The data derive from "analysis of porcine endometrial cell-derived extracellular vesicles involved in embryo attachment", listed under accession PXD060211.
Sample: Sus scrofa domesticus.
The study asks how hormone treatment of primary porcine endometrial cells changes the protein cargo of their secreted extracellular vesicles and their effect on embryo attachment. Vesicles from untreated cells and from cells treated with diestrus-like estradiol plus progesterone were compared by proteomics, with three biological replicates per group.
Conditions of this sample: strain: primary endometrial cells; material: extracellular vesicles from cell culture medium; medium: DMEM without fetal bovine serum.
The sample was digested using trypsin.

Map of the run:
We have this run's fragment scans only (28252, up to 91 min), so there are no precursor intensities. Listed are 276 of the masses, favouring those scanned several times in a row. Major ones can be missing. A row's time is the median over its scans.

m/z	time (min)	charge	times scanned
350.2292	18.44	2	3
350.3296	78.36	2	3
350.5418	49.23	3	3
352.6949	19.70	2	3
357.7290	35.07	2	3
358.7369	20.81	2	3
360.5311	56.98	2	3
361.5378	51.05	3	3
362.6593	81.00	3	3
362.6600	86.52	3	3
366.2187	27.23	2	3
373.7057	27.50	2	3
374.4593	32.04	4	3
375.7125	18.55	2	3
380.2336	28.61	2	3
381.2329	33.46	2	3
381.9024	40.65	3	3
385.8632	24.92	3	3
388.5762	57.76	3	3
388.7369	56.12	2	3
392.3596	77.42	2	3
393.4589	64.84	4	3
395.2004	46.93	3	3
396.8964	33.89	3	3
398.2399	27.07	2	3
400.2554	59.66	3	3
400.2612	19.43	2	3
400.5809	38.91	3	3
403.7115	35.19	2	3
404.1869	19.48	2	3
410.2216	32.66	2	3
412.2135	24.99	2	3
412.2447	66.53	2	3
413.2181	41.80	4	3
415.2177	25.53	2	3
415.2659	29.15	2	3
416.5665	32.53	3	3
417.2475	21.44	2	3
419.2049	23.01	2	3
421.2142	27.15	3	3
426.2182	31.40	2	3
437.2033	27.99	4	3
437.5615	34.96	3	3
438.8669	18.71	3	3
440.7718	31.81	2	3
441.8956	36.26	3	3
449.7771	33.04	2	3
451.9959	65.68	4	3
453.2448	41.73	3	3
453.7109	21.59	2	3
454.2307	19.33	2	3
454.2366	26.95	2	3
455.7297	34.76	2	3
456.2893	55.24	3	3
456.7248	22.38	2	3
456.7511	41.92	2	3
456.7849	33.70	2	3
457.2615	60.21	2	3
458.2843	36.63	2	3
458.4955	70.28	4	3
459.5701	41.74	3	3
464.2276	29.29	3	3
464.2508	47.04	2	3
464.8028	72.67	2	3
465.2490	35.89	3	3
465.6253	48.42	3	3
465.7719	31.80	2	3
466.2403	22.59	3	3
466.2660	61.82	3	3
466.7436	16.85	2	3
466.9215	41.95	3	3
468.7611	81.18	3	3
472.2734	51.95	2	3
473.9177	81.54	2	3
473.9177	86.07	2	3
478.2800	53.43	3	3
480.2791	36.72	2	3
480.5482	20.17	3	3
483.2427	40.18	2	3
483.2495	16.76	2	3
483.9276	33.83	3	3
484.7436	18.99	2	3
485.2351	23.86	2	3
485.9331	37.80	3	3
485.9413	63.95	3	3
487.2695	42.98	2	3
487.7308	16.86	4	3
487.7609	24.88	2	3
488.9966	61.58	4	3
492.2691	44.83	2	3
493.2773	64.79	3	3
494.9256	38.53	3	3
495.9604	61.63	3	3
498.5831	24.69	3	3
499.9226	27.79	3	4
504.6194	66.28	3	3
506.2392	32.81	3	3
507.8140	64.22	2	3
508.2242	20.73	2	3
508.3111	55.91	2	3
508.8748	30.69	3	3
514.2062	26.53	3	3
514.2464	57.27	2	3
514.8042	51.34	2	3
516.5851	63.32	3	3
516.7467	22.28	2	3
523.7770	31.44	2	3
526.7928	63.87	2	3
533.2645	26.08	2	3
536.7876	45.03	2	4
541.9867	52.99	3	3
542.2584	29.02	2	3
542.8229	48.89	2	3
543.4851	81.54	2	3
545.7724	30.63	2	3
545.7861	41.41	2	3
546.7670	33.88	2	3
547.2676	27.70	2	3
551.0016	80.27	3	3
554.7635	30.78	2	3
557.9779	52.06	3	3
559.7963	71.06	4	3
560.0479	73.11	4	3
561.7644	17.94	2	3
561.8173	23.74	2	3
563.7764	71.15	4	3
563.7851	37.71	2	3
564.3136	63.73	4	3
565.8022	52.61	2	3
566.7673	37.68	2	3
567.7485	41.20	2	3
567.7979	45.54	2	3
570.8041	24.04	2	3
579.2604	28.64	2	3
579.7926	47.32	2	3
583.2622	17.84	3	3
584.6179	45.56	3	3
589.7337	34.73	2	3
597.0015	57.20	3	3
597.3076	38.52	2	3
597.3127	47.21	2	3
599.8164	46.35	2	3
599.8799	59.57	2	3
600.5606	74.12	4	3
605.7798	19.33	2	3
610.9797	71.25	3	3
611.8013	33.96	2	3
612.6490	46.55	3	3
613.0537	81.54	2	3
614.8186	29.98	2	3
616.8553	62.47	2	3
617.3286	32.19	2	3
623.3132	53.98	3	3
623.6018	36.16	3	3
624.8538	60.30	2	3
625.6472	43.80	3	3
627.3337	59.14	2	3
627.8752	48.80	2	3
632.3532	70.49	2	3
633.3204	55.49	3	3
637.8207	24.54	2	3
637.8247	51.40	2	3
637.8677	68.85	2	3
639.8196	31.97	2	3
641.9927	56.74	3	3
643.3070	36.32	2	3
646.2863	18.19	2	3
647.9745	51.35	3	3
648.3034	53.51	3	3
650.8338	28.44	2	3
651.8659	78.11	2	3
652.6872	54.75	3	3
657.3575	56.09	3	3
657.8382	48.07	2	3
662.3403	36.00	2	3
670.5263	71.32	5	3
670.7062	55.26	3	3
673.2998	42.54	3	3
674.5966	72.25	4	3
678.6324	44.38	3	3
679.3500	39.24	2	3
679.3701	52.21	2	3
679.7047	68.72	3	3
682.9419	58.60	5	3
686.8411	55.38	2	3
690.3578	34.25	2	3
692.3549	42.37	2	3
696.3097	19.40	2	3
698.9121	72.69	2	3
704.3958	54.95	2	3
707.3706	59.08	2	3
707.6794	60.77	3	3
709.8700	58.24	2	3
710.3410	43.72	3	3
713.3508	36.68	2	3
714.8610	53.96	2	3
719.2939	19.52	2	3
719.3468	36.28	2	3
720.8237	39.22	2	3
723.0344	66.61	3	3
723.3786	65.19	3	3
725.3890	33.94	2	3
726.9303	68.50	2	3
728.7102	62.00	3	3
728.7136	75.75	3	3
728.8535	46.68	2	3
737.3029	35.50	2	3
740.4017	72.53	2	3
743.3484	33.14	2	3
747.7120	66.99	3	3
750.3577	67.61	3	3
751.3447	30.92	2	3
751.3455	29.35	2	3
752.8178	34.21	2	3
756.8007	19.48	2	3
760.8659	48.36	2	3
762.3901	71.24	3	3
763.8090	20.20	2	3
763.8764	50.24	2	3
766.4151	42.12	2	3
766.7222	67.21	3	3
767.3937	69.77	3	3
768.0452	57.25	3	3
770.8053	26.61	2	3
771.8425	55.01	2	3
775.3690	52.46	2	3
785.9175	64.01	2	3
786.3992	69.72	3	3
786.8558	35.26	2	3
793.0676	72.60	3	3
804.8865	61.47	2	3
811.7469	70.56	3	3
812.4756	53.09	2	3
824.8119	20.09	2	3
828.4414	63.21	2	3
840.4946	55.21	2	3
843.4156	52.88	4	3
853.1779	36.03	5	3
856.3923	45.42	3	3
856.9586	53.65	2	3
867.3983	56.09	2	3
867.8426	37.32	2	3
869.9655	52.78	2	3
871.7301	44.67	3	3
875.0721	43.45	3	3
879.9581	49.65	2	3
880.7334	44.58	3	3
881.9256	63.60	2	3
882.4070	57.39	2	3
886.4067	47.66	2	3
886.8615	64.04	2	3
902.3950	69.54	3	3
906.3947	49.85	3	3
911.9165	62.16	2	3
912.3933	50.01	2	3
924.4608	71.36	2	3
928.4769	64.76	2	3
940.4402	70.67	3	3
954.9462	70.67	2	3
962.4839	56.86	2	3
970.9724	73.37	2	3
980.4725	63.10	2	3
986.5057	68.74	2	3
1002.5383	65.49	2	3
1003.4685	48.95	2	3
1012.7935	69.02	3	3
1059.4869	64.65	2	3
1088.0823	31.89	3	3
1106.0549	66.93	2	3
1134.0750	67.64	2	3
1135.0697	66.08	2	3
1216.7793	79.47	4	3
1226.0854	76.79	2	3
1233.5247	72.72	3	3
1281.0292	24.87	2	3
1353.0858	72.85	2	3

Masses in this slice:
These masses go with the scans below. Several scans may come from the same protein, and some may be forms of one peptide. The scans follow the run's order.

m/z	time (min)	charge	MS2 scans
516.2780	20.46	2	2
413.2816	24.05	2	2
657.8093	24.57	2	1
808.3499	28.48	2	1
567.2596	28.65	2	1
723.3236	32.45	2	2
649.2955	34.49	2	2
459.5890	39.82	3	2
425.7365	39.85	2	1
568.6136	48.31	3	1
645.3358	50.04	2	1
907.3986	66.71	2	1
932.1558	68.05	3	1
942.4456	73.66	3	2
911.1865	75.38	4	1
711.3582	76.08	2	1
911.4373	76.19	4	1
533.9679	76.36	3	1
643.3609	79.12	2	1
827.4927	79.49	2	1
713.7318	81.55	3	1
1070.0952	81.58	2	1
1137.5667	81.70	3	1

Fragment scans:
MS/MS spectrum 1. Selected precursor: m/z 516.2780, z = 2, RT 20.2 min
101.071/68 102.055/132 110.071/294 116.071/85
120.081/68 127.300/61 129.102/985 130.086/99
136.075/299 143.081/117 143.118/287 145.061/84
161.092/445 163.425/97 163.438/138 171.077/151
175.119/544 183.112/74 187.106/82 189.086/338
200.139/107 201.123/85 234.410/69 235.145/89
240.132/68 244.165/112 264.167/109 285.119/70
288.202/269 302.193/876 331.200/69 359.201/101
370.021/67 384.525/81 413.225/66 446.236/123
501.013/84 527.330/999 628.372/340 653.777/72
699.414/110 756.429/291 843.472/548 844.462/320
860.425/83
Labelled peaks: 143.081: int(AA), 145.061: int(SG), 161.092: a2, 171.077: b2-H2O, 175.119: y1, 189.086: b2, 240.132: int(PAA), 264.167: y5 2+, 288.202: y2, 527.330: y5, 628.372: y6, 699.414: y7, 756.429: y8, 843.472: y9
Call: TSSGATPAAIR 99%
From: Macrophage-capping protein (A0A480LDN1)

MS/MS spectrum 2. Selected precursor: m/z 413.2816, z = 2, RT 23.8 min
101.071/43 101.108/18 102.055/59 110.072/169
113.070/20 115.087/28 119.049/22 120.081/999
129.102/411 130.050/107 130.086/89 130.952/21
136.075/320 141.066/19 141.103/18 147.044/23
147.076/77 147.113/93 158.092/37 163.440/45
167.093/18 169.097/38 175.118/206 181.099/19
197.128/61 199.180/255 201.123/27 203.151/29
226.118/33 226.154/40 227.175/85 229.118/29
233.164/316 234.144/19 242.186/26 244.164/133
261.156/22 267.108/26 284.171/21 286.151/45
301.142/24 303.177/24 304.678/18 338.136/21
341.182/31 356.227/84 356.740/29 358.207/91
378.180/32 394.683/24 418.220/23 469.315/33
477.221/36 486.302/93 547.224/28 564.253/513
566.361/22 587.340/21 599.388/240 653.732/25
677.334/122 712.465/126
Labelled peaks: 101.108: imm(K), 129.102: y1-H2O, 130.086: y1-NH3, 147.113: y1, 199.180: a2, 226.154: y2-H2O, 227.175: b2, 244.164: y2, 341.182: y3-NH3, 356.227: int(IKN), 356.740: y6 2+, 358.207: y3, 469.315: int(LIKN), 486.302: y4, 599.388: y5, 712.465: y6
Call: ILIKNPK 99%
From: Alkaline phosphatase (ALPL, A0A8D1WF37)

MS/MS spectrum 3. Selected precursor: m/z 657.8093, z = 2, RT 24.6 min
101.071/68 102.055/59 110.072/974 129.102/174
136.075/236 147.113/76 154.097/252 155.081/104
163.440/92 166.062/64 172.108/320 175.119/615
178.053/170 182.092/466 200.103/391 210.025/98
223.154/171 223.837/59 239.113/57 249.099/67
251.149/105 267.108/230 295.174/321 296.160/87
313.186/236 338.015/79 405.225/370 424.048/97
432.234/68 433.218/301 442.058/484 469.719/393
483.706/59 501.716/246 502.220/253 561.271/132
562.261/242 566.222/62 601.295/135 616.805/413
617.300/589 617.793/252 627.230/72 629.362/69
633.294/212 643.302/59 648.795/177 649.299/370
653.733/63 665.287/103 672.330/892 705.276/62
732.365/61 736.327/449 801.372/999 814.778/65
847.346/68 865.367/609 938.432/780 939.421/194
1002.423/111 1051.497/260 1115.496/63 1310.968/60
Labelled peaks: 101.071: a1, 102.055: imm(E), 110.072: imm(H), 172.108: a2, 175.119: y1, 182.092: b2-H2O, 200.103: b2, 223.154: int(LH-CO), 239.113: int(HE-CO), 249.099: int(HE-H2O), 251.149: int(LH), 267.108: int(HE), 295.174: b3-H2O, 296.160: b3-NH3, 313.186: b3, 432.234: b4-H2O, 433.218: b4-NH3, 469.719: y8-CH4SO 2+, 501.716: y8 2+, 502.220: y4-CH4SO, 561.271: b5-H2O, 562.261: b5-NH3, 566.222: y4, 601.295: y5-CH4SO, 633.294: b6-NH3, 648.795: parent-H2O 2+, 649.299: parent-NH3 2+, 665.287: y5, 672.330: y6-CH4SO, 732.365: b7-NH3, 736.327: y6, 801.372: y7-CH4SO, 847.346: y7-H2O, 865.367: y7, 938.432: y8-CH4SO, 1002.423: y8, 1115.496: y9
Call: QALHEAVEM(+15.99)DR 99%
From: Alkaline phosphatase (ALPL, A0A8D1WF37)

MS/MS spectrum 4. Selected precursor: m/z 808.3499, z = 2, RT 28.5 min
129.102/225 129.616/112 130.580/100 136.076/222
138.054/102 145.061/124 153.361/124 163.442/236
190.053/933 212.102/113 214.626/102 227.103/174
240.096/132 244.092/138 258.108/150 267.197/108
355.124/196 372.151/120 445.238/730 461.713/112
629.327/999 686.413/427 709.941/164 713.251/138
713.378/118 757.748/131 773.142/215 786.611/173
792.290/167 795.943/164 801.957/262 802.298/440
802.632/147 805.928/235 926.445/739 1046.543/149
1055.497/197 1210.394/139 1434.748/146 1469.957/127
Labelled peaks: 129.102: y1-H2O, 190.053: b1, 372.151: int(DQQ), 445.238: y4, 629.327: y6, 926.445: y9, 1055.497: y10
Call: (+42.01)-M(+15.99)DQQEPAEPSPNSK 90%
From: ADP-sugar pyrophosphatase (NUDT5, A0A480XE17)

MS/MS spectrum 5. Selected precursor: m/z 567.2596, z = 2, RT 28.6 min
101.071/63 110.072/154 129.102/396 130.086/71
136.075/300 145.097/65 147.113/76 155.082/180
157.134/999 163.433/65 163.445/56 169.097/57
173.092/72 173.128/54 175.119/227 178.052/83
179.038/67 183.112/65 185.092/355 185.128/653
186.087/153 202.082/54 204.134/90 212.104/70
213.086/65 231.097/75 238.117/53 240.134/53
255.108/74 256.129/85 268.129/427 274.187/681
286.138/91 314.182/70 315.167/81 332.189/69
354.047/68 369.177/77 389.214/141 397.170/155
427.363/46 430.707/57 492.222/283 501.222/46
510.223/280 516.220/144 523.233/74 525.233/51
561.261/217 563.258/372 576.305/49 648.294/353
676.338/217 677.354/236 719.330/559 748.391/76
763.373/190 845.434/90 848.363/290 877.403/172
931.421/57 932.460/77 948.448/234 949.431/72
Labelled peaks: 175.119: y1, 185.092: b2, 268.129: b3-H2O, 274.187: y2, 286.138: b3, 389.214: y3, 397.170: b4-H2O, 561.261: y5, 648.294: y6, 719.330: y7, 848.363: y8, 949.431: y9
Call: (+42.01)-AATEASGDDVR 99%
From: Glycerol-3-phosphate phosphatase (A0A4X1VW71)

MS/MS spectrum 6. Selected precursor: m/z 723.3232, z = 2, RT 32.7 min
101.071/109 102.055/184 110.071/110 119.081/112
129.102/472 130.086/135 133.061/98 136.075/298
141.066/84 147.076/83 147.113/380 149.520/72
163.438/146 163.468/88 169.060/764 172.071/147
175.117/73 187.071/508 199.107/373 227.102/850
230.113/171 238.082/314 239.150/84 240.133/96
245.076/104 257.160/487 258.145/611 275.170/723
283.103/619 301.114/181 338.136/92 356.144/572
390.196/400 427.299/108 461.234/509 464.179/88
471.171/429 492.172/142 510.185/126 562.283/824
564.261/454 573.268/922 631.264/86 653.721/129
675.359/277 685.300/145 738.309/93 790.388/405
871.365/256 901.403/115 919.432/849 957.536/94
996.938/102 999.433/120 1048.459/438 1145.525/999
Labelled peaks: 101.071: imm(Q), 102.055: a1, 129.102: y1-H2O, 130.086: y1-NH3, 147.113: y1, 169.060: b2-H2O, 172.071: int(GN), 187.071: b2, 199.107: int(PE-CO), 227.102: int(PE), 245.076: int(ED), 257.160: y2-H2O, 258.145: y2-NH3, 275.170: y2, 283.103: b3-H2O, 301.114: b3, 338.136: int(PEE-H2O), 356.144: int(PEE), 390.196: y3, 461.234: y4, 471.171: int(PEED), 510.185: b5-NH3, 562.283: y5, 564.261: y10-H2O 2+, 573.268: y10 2+, 675.359: y6, 685.300: int(PEEDLT), 790.388: y7, 919.432: y8, 1145.525: y10
Call: EGNPEEDLTADQK 99%
From: Macrophage-capping protein (A0A480LDN1)

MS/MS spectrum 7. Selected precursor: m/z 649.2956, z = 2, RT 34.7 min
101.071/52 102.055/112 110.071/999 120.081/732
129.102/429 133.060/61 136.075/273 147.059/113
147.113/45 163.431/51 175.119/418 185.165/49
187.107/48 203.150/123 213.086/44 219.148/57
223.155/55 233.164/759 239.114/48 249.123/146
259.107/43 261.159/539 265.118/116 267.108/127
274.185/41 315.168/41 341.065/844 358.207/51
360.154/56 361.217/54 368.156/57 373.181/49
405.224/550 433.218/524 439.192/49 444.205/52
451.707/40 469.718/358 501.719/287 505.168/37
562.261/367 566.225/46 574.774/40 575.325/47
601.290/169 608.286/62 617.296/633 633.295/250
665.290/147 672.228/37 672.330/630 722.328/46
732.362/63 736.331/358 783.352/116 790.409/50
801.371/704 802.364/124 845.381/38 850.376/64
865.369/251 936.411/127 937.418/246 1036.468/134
Relative to scan 3, the neutral mass is about 17.03 Da lighter. The peaks in common include that scan's y1, y4, y5, y6, y7 and y8 2+.
Labelled peaks: 101.071: imm(Q), 102.055: imm(E), 110.071: imm(H), 175.119: y1, 360.154: y6-NH3 2+, 373.181: y3-CH4SO, 405.224: a4, 433.218: b4, 469.718: y8-CH4SO 2+, 501.719: y8 2+, 562.261: b5, 566.225: y4, 601.290: y5-CH4SO, 617.296: parent-CH4SO 2+, 633.295: b6, 665.290: y5, 672.330: y6-CH4SO, 732.362: b7, 736.331: y6, 801.371: y7-CH4SO, 865.369: y7
Call: (-17.03)-QALHEAVEM(+15.99)DR 99%
From: Alkaline phosphatase (ALPL, A0A8D1WF37)

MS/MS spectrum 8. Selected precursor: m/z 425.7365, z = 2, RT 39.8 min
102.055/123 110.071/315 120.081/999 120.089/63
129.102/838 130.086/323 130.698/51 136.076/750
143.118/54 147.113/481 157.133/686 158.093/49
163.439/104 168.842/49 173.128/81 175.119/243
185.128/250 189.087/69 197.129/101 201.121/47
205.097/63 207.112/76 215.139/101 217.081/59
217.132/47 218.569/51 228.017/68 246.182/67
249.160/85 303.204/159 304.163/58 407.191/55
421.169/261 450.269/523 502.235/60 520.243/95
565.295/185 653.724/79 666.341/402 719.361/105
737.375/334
Labelled peaks: 120.081: imm(F), 129.102: y1-H2O, 130.086: y1-NH3, 147.113: y1, 157.133: a2, 185.128: b2, 189.087: int(TD-CO), 205.097: int(FG), 217.081: int(TD), 246.182: y2, 303.204: y3, 304.163: int(FGV), 421.169: int(TDFG), 450.269: y4, 565.295: y5, 666.341: y6, 719.361: y7-H2O, 737.375: y7
Call: LATDFGVK 99%
From: Plasminogen activator inhibitor 1 (SERPINE1, P79335)

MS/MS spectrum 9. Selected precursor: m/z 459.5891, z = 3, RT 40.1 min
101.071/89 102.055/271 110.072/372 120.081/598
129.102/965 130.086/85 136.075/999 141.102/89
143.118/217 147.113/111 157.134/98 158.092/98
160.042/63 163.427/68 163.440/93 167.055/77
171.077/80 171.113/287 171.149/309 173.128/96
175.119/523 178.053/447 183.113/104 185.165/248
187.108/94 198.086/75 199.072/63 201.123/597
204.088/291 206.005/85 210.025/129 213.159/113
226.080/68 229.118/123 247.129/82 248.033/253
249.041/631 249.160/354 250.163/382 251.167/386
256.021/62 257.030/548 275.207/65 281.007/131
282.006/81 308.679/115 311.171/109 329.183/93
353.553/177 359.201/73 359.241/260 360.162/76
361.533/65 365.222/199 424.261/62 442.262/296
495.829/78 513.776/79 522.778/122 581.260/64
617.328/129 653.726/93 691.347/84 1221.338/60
Labelled peaks: no assignments
Call: unidentified

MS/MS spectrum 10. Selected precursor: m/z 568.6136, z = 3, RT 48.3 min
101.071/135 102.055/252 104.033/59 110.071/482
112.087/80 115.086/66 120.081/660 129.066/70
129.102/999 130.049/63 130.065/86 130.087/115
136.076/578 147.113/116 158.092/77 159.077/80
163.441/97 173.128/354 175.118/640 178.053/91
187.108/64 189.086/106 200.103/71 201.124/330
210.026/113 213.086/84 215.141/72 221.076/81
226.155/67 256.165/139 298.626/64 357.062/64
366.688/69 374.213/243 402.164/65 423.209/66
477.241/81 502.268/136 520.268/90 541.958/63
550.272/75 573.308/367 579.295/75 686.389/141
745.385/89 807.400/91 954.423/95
Labelled peaks: 101.071: imm(Q), 102.055: imm(E), 112.087: imm(R-NH3), 120.081: imm(F), 136.076: imm(Y), 158.092: y1-NH3, 175.118: y1, 374.213: y3, 423.209: b3, 502.268: y4, 573.308: y5, 579.295: b5, 686.389: y6, 807.400: b7-CH4SO
Call: KFM(+15.99)VGYEM(+15.99)LAQAQR 99%
From: Galactose-1-phosphate uridylyltransferase (GALT, A0A4X1UUG9)

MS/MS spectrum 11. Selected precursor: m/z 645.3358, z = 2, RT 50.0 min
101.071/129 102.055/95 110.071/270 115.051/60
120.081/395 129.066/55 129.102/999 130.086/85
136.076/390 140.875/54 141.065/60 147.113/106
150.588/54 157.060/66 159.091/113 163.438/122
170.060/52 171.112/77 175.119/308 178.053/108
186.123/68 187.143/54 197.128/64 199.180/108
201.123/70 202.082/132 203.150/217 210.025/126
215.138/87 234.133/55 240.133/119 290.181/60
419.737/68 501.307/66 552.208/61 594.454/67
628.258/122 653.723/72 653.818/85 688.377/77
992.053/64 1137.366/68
Labelled peaks: no assignments
Call: unassigned

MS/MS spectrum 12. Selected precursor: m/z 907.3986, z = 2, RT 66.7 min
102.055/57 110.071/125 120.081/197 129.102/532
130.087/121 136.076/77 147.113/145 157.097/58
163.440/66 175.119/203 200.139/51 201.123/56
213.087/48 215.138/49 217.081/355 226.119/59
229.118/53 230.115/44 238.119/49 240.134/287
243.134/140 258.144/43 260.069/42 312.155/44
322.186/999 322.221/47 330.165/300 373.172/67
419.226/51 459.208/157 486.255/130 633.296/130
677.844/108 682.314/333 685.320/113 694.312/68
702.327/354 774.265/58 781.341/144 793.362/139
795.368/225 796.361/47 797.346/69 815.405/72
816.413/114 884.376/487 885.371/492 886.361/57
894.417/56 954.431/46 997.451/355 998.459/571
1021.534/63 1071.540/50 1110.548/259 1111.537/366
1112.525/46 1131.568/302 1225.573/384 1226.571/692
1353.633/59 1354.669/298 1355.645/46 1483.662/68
Labelled peaks: no assignments
Call: none found
Part of the spectrum fits: TDLEKDIISDTSGDFR (2+), giving 175.119: y1, 217.081: b2, 322.186: y2, 330.165: b3, 459.208: b4, 682.314: y6, 702.327: b6, 797.346: y7, 884.376: y8, 1110.548: y10, 1225.573: y11

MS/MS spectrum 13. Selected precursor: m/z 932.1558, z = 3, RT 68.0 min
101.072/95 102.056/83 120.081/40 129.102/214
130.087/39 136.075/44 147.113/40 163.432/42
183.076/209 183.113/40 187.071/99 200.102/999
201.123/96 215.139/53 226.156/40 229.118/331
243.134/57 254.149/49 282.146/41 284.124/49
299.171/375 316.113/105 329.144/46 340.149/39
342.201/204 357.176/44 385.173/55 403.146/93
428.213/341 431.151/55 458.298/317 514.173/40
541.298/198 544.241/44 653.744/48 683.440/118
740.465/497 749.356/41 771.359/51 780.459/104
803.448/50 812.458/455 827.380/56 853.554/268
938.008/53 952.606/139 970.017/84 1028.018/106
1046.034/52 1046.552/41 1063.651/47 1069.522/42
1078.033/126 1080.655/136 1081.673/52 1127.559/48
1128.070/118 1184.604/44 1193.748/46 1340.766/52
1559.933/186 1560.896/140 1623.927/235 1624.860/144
Labelled peaks: 101.072: imm(Q), 102.056: imm(E), 129.102: y1-H2O, 130.087: y1-NH3, 147.113: y1, 183.076: b2-NH3, 183.113: int(VT-H2O), 187.071: int(GE), 200.102: b2, 201.123: int(VT), 215.139: int(TL), 226.156: int(PK), 229.118: int(VE), 243.134: int(EI), 282.146: b3-NH3, 284.124: int(PAD), 299.171: b3, 316.113: int(GEE), 342.201: int(VEI), 357.176: int(QVE), 403.146: int(TDGE), 428.213: b4, 458.298: y4, 541.298: b5, 544.241: int(PADM(+15.99)I), 683.440: y6, 740.465: y7, 780.459: y15-CH4SO 2+, 803.448: y15-H2O 2+, 812.458: y15 2+, 853.554: y8, 938.008: y18-CH4SO 2+, 952.606: y9, 970.017: y18 2+, 1063.651: y10-NH3, 1069.522: y20-NH3 2+, 1078.033: y20 2+, 1193.748: y11, 1623.927: y15
Call: AQVEIVTDGEEPADM(+15.99)IQVLGPKPTLK 99%
From: Macrophage-capping protein (A0A480LDN1)

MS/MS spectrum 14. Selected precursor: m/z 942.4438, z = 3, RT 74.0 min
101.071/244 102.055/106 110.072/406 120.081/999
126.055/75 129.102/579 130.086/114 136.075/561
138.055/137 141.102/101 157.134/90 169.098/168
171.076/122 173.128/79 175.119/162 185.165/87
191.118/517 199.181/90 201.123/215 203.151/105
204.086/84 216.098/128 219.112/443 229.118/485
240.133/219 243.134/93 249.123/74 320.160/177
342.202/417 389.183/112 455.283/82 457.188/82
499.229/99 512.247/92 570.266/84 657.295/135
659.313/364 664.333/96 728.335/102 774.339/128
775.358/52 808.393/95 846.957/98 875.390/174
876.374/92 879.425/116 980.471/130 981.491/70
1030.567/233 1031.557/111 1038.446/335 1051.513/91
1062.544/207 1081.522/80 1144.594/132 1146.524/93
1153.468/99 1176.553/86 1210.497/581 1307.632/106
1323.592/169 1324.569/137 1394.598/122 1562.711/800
Labelled peaks: 101.071: imm(Q), 110.072: imm(H), 120.081: imm(F), 136.075: imm(Y), 141.102: int(PA-CO), 169.098: int(PA), 175.119: y1, 191.118: a2, 216.098: int(SQ), 219.112: b2, 240.133: int(PAA), 249.123: int(FT), 320.160: b3, 389.183: b4-H2O, 457.188: int(ATM(+15.99)H), 499.229: int(TM(+15.99)HL), 512.247: y4, 659.313: y5, 774.339: y6, 875.390: y7, 1038.446: y8, 1153.468: y9, 1210.497: y10, 1323.592: y11, 1394.598: y12, 1562.711: y14
Call: AFTSQASATM(+15.99)HLPAAIGDYTDFYSSR via the M+1 peak 90%

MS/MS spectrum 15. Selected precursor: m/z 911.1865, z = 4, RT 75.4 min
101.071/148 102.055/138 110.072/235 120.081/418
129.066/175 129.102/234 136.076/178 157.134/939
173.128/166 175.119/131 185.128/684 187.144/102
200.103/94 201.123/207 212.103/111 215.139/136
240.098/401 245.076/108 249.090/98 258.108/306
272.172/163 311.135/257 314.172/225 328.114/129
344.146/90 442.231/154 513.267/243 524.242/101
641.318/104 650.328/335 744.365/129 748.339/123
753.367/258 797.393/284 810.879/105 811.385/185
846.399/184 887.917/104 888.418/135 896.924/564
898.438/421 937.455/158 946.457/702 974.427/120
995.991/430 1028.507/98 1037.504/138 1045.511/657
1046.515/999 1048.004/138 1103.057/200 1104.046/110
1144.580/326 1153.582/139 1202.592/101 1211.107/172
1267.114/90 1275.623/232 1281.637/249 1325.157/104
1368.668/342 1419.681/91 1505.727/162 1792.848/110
Labelled peaks: 101.071: imm(Q), 102.055: imm(E), 110.072: imm(H), 120.081: imm(F), 129.066: int(AG), 136.076: imm(Y), 157.134: a2, 173.128: int(TV-CO), 175.119: y1, 185.128: b2, 187.144: int(TL-CO), 200.103: int(QA), 201.123: int(TV), 215.139: int(TL), 240.098: int(EQ-H2O), 245.076: int(ED), 249.090: int(M(+15.99)T), 258.108: int(EQ), 272.172: y2, 314.172: b3, 344.146: int(VED), 442.231: b4, 513.267: b5, 641.318: y11 2+, 650.328: y6, 744.365: y13-H2O 2+, 753.367: y13 2+, 797.393: y7, 810.879: y14 2+, 811.385: y14 2+ iso1, 846.399: y15 2+, 887.917: y16-H2O 2+, 888.418: y16-NH3 2+, 896.924: y16 2+, 898.438: y8, 937.455: y17-H2O 2+, 946.457: y17 2+, 974.427: b10-H2O, 995.991: y18 2+, 1037.504: y19-H2O 2+, 1045.511: y9, 1046.515: y19 2+, 1103.057: y20 2+, 1144.580: y10, 1153.582: y21 2+, 1202.592: y22-NH3 2+, 1267.114: y23-NH3 2+, 1275.623: y23 2+, 1281.637: y11, 1325.157: y24 2+, 1368.668: y12, 1505.727: y13, 1792.848: y16
Call: AIEQAGSM(+15.99)TSVEDTLTVVTADHSHVFTFGGYTPR via the M+1 peak 99%
From: Alkaline phosphatase (ALPL, A0A8D1WF37)

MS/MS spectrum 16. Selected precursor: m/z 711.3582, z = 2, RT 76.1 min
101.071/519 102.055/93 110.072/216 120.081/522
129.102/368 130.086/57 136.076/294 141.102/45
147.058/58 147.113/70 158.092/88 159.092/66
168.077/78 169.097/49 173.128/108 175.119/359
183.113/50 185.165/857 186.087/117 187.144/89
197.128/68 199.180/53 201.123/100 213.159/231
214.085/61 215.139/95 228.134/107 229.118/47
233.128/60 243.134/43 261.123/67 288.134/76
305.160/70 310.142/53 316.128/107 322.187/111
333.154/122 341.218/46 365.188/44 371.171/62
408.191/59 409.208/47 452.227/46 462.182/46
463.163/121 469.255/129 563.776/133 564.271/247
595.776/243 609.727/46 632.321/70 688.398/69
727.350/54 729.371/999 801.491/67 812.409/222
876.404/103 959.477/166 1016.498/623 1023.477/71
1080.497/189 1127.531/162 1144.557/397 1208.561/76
Labelled peaks: 101.071: imm(Q), 120.081: imm(F), 136.076: imm(Y), 158.092: y1-NH3, 175.119: y1, 185.165: a2, 186.087: int(QG), 213.159: b2, 228.134: int(VQ), 233.128: int(PY-CO), 261.123: int(PY), 305.160: y2-NH3, 322.187: y2, 333.154: int(QGF), 341.218: b3, 365.188: y5 2+, 408.191: int(PYF), 452.227: y3-NH3, 469.255: y3, 632.321: y4, 729.371: y5, 812.409: y6-CH4SO, 876.404: y6, 959.477: y7-CH4SO, 1016.498: y8-CH4SO, 1023.477: y7, 1080.497: y8, 1144.557: y9-CH4SO, 1208.561: y9
Call: LVQGFM(+15.99)PYFFR via the M+1 peak 99%
From: Plasminogen activator inhibitor 1 (SERPINE1, P79335)

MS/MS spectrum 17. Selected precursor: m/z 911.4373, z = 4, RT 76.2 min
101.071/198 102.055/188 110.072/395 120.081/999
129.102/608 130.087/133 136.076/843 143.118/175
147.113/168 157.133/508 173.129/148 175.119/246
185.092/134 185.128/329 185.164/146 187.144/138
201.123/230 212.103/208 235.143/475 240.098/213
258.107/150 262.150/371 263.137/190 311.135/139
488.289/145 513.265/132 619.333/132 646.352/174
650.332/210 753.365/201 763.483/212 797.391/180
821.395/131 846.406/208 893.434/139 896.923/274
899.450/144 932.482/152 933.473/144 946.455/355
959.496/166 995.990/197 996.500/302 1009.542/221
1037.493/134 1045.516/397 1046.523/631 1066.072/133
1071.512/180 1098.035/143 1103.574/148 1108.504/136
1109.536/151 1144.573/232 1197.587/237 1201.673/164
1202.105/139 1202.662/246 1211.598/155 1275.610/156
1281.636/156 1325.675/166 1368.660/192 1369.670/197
Labelled peaks: 101.071: imm(Q), 102.055: imm(E), 110.072: imm(H), 120.081: imm(F), 136.076: imm(Y), 157.133: a2, 173.129: int(TV-CO), 175.119: y1, 185.128: b2, 201.123: int(TV), 240.098: int(EQ-H2O), 258.107: int(EQ), 513.265: b5, 650.332: y6, 753.365: y13 2+, 797.391: y7, 846.406: y15 2+, 896.923: y16 2+, 946.455: y17 2+, 995.990: y18 2+, 996.500: y18 2+ iso1, 1037.493: y19-H2O 2+, 1045.516: y9, 1046.523: y19 2+, 1144.573: y10, 1202.105: y22-H2O 2+, 1275.610: y23 2+, 1281.636: y11, 1368.660: y12, 1369.670: y12 iso1
Call: AIEQAGSM(+15.99)TSVEDTLTVVTADHSHVFTFGGYTPR via the M+2 peak 90%
From: Alkaline phosphatase (ALPL, A0A8D1WF37)

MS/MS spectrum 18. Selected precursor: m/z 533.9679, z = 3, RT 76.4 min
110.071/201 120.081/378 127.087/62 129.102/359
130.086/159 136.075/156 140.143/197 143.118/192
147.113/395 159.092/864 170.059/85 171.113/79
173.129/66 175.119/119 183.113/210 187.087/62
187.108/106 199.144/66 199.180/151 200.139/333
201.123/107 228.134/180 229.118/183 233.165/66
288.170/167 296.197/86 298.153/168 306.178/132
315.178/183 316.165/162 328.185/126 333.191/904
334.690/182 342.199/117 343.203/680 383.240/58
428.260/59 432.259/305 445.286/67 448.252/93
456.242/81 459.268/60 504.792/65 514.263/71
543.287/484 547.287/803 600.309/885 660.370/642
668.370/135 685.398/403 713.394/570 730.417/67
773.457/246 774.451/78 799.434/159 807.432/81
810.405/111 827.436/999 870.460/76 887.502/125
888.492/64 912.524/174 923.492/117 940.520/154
Labelled peaks: 129.102: y1-H2O, 130.086: y1-NH3, 143.118: int(GL-CO), 147.113: y1, 159.092: imm(W), 171.113: int(GL), 200.139: int(LN-CO), 201.123: int(LD-CO), 228.134: int(LN), 229.118: int(LD), 298.153: b3-NH3, 315.178: b3, 316.165: y2-NH3, 328.185: int(IDV), 333.191: y2, 342.199: int(LID), 428.260: b4, 432.259: y3, 456.242: int(NLID), 514.263: int(IDVW), 543.287: b5, 547.287: y4, 600.309: b6, 660.370: y5, 685.398: a7, 713.394: b7, 773.457: y6, 810.405: b8-NH3, 827.436: b8, 887.502: y7, 912.524: a9, 923.492: b9-NH3, 940.520: b9
Call: GTRLDGLNLIDVWK 99%
From: Alkaline phosphatase (ALPL, A0A8D1WF37)

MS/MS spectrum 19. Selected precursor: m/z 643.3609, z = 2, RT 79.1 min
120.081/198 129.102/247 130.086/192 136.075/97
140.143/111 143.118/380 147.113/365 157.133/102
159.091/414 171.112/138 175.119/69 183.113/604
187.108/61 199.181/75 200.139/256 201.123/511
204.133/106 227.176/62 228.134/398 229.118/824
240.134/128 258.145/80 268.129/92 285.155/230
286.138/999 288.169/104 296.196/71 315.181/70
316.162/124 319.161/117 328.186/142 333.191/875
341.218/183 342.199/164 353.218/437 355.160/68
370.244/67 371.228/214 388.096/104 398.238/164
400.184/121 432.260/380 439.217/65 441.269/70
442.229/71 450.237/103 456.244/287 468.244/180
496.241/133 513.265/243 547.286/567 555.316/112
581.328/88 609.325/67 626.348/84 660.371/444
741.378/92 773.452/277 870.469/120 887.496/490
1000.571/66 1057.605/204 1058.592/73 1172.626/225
Against scan 18, the neutral mass is about 314.17 Da lighter. Recurring here: scan 18's y1, y2, y3, y4, y5, y6 and y7. Moved by the same mass: that scan's b5 to 229.118 (b2 here), b6 to 286.138 (b3 here), b8 to 513.265 (b5 here), b9 to 626.348 (b6 here).
Labelled peaks: 129.102: y1-H2O, 130.086: y1-NH3, 143.118: int(GL-CO), 147.113: y1, 159.091: imm(W), 171.112: int(GL), 199.181: int(LI-CO), 200.139: int(LN-CO), 201.123: a2, 227.176: int(LI), 228.134: int(LN), 229.118: b2, 258.145: a3, 268.129: b3-H2O, 285.155: int(GLN), 286.138: b3, 315.181: y2-H2O, 316.162: y2-NH3, 328.186: int(IDV), 333.191: y2, 341.218: int(LNL), 342.199: int(LID), 398.238: int(GLNL), 400.184: int(DGLN), 432.260: y3, 441.269: int(LIDV), 456.244: int(NLID), 496.241: b5-NH3, 513.265: b5, 547.286: y4, 609.325: b6-NH3, 626.348: b6, 660.371: y5, 773.452: y6, 870.469: y7-NH3, 887.496: y7, 1000.571: y8, 1057.605: y9, 1172.626: y10
Call: LDGLNLIDVWK 99%
From: Alkaline phosphatase (ALPL, A0A8D1WF37)

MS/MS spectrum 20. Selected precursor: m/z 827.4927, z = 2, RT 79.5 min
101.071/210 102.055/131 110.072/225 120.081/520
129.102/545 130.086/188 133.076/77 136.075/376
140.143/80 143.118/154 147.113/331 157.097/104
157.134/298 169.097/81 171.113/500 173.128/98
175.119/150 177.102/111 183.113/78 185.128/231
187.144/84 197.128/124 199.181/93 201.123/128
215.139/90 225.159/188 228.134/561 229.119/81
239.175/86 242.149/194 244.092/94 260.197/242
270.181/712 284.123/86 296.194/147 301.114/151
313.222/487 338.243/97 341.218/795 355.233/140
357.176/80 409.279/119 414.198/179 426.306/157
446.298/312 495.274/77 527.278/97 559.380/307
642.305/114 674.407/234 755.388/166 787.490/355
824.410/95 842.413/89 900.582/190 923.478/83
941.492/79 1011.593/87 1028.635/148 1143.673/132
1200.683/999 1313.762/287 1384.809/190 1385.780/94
Labelled peaks: 101.071: imm(Q), 129.102: y1-H2O, 130.086: y1-NH3, 143.118: a2, 147.113: y1, 157.097: int(GV), 157.134: int(AI-CO), 171.113: b2, 173.128: int(LS-CO), 183.113: int(LS-H2O), 185.128: int(AI), 201.123: int(LS), 228.134: int(GVA), 229.119: int(LD), 242.149: int(QI), 244.092: int(DQ), 260.197: y2, 270.181: b3, 301.114: int(GDQ), 313.222: a4, 341.218: b4, 355.233: int(QIL), 357.176: int(DQI), 414.198: int(IGDQ), 446.298: y4, 559.380: y5, 674.407: y6, 787.490: y7, 900.582: y8, 1028.635: y9, 1143.673: y10, 1200.683: y11, 1313.762: y12, 1384.809: y13
Call: IGVAIGDQILDLSVIK 99%
From: Fumarylacetoacetase (A0A8D1NJS1)

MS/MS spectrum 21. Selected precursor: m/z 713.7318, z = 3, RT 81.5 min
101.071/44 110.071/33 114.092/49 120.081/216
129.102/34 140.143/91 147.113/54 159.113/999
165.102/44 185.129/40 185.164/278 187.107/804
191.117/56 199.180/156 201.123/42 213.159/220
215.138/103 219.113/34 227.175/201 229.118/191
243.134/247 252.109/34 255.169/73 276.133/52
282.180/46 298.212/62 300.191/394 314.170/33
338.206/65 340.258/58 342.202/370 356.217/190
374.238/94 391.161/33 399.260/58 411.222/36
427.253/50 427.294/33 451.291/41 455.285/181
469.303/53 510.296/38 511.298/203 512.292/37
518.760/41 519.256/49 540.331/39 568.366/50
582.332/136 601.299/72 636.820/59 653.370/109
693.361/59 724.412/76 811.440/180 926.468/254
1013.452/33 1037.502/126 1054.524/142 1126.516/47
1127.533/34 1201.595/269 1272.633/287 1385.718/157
Labelled peaks: 101.071: imm(Q), 110.071: imm(H), 120.081: imm(F), 129.102: y1-H2O, 147.113: y1, 159.113: a2, 185.129: int(LA), 185.164: int(VL-CO), 187.107: b2, 191.117: int(AF-CO), 199.180: int(LI-CO), 201.123: int(VE-CO), 213.159: int(VL), 215.138: int(EL-CO), 219.113: int(AF), 227.175: int(LI), 229.118: int(VE), 243.134: int(EL), 252.109: int(HN), 276.133: int(FQ), 282.180: b3-H2O, 298.212: int(ILA), 300.191: b3, 338.206: int(ELI-H2O), 340.258: int(LIL), 342.202: int(LVE), 356.217: int(ELI), 374.238: y3, 391.161: int(FQD), 399.260: b4, 455.285: int(LVEL), 469.303: int(ELIL), 510.296: b5-H2O, 511.298: y4, 518.760: y10-H2O 2+, 519.256: y10-NH3 2+, 582.332: y5, 601.299: y11 2+, 636.820: y12 2+, 653.370: y6, 693.361: y13 2+, 724.412: y7, 811.440: y8, 926.468: y9, 1037.502: y10-NH3, 1054.524: y10, 1201.595: y11, 1272.633: y12, 1385.718: y13
Call: SVLVELILAFQDSAAAHNLK 99%
From: Mucin 1 (Muc1, A0A8B6PI35)

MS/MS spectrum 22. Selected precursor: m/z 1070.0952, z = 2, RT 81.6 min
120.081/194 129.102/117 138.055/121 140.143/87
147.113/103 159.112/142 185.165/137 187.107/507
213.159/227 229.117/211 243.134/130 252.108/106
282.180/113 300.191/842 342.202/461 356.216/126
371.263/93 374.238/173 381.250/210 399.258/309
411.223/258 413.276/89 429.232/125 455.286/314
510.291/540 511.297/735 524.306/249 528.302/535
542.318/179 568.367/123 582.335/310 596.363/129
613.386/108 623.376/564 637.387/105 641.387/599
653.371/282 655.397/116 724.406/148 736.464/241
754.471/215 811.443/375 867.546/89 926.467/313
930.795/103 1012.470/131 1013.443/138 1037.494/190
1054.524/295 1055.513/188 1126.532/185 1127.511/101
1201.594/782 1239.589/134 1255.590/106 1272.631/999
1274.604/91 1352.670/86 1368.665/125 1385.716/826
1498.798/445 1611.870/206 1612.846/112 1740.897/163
The same neutral mass as scan 21, at another charge and at about the same time. Recurring here: that scan's y6, y7, y8, y9, y10, y11, y12 and y13.
Labelled peaks: 120.081: imm(F), 129.102: y1-H2O, 147.113: y1, 159.112: a2, 185.165: int(VL-CO), 187.107: b2, 213.159: int(VL), 229.117: int(VE), 243.134: int(EL), 252.108: int(HN), 282.180: b3-H2O, 300.191: b3, 342.202: int(LVE), 356.216: int(ELI), 371.263: a4, 374.238: y3, 381.250: b4-H2O, 399.258: b4, 455.286: int(LVEL), 510.291: b5-H2O, 511.297: y4, 528.302: b5, 582.335: y5, 613.386: a6, 623.376: b6-H2O, 641.387: b6, 653.371: y6, 724.406: y7, 736.464: b7-H2O, 754.471: b7, 811.443: y8, 867.546: b8, 926.467: y9, 1037.494: y10-NH3, 1054.524: y10, 1201.594: y11, 1272.631: y12, 1385.716: y13, 1498.798: y14, 1611.870: y15
Call: SVLVELILAFQDSAAAHNLK 99%
From: Mucin 1 (Muc1, A0A8B6PI35)

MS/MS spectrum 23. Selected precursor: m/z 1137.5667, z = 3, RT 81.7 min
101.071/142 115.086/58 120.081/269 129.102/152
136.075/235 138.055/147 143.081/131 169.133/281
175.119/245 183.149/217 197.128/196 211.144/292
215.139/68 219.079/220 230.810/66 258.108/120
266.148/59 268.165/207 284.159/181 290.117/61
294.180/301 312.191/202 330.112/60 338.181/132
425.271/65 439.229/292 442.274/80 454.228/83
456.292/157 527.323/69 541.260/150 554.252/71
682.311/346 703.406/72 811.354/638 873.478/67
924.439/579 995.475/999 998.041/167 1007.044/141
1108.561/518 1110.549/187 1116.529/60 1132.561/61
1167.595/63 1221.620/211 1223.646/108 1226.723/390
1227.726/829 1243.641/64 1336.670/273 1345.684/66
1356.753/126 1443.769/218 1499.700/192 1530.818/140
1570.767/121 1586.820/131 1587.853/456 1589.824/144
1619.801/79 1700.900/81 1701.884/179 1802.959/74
Labelled peaks: 101.071: imm(Q), 115.086: a2, 120.081: imm(F), 136.075: imm(Y), 143.081: b2, 169.133: int(PV-CO), 175.119: y1, 183.149: int(PL-CO), 197.128: int(PV), 211.144: int(PL), 215.139: int(LT), 219.079: int(AM(+15.99)), 258.108: b3, 266.148: int(PVS-H2O), 284.159: int(PVS), 290.117: int(AM(+15.99)A), 338.181: y2, 439.229: y3, 454.228: b5, 541.260: b6, 554.252: y4, 682.311: y5, 703.406: int(PLLHEL), 811.354: y6, 924.439: y7, 995.475: y8, 1108.561: y9, 1336.670: y11, 1570.767: y13
Call: AADPVSPLLHELTFQAM(+15.99)AYDLLAIEQDTYR via the M+3 peak 85% / AADPVSPLLHELTFQ(+0.98)AM(+15.99)AYDLLAIEQDTYR via the M+2 peak 10%
From: Syntaxin-binding protein 1 (A0A480K7E6)

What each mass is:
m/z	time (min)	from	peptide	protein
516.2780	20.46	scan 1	TSSGATPAAIR	Macrophage-capping protein (A0A480LDN1)
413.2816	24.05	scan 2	ILIKNPK	ALPL
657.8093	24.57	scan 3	QALHEAVEM(+15.99)DR	ALPL
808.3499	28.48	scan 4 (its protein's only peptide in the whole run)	(+42.01)-M(+15.99)DQQEPAEPSPNSK	NUDT5 (rests on one peptide)
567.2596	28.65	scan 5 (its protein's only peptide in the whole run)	(+42.01)-AATEASGDDVR	Glycerol-3-phosphate phosphatase (A0A4X1VW71) (rests on one peptide)
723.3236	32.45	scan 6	EGNPEEDLTADQK	Macrophage-capping protein (A0A480LDN1)
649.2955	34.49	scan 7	(-17.03)-QALHEAVEM(+15.99)DR	ALPL
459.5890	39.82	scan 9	unknown	-
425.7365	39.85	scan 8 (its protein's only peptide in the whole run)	LATDFGVK	SERPINE1 (rests on one peptide)
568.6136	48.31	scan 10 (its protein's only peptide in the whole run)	KFM(+15.99)VGYEM(+15.99)LAQAQR	GALT (rests on one peptide)
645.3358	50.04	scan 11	unknown	-
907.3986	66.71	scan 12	unknown	-
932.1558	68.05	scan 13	AQVEIVTDGEEPADM(+15.99)IQVLGPKPTLK	Macrophage-capping protein (A0A480LDN1)
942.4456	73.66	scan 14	AFTSQASATM(+15.99)HLPAAIGDYTDFYSSR via the M+1 peak	-
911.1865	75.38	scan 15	AIEQAGSM(+15.99)TSVEDTLTVVTADHSHVFTFGGYTPR via the M+1 peak	ALPL
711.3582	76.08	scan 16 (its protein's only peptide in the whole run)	LVQGFM(+15.99)PYFFR via the M+1 peak	SERPINE1 (rests on one peptide)
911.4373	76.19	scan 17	AIEQAGSM(+15.99)TSVEDTLTVVTADHSHVFTFGGYTPR via the M+2 peak	ALPL
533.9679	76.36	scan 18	GTRLDGLNLIDVWK	ALPL
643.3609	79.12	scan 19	LDGLNLIDVWK	ALPL
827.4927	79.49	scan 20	IGVAIGDQILDLSVIK	Fumarylacetoacetase (A0A8D1NJS1)
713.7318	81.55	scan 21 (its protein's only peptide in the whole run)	SVLVELILAFQDSAAAHNLK	Muc1 (rests on one peptide)
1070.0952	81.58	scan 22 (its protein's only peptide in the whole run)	SVLVELILAFQDSAAAHNLK	Muc1 (rests on one peptide)
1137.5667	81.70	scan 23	AADPVSPLLHELTFQAM(+15.99)AYDLLAIEQDTYR via the M+3 peak	Syntaxin-binding protein 1 (A0A480K7E6)

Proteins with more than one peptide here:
- Scans 1, 6 and 13: 3 peptides of Macrophage-capping protein (A0A480LDN1). These scans cover residues 128-138 and 207-245 of its 349 residues.
- Scans 2, 3, 7, 15, 17, 18 and 19: 5 peptides of Alkaline phosphatase (ALPL, A0A8D1WF37). These scans cover residues 555-568, 630-636 and 658-702 of its 835 residues.
- Scans 8 and 16: 2 peptides of Plasminogen activator inhibitor 1 (SERPINE1, P79335). These scans cover residues 34-41 and 128-138 of its 402 residues.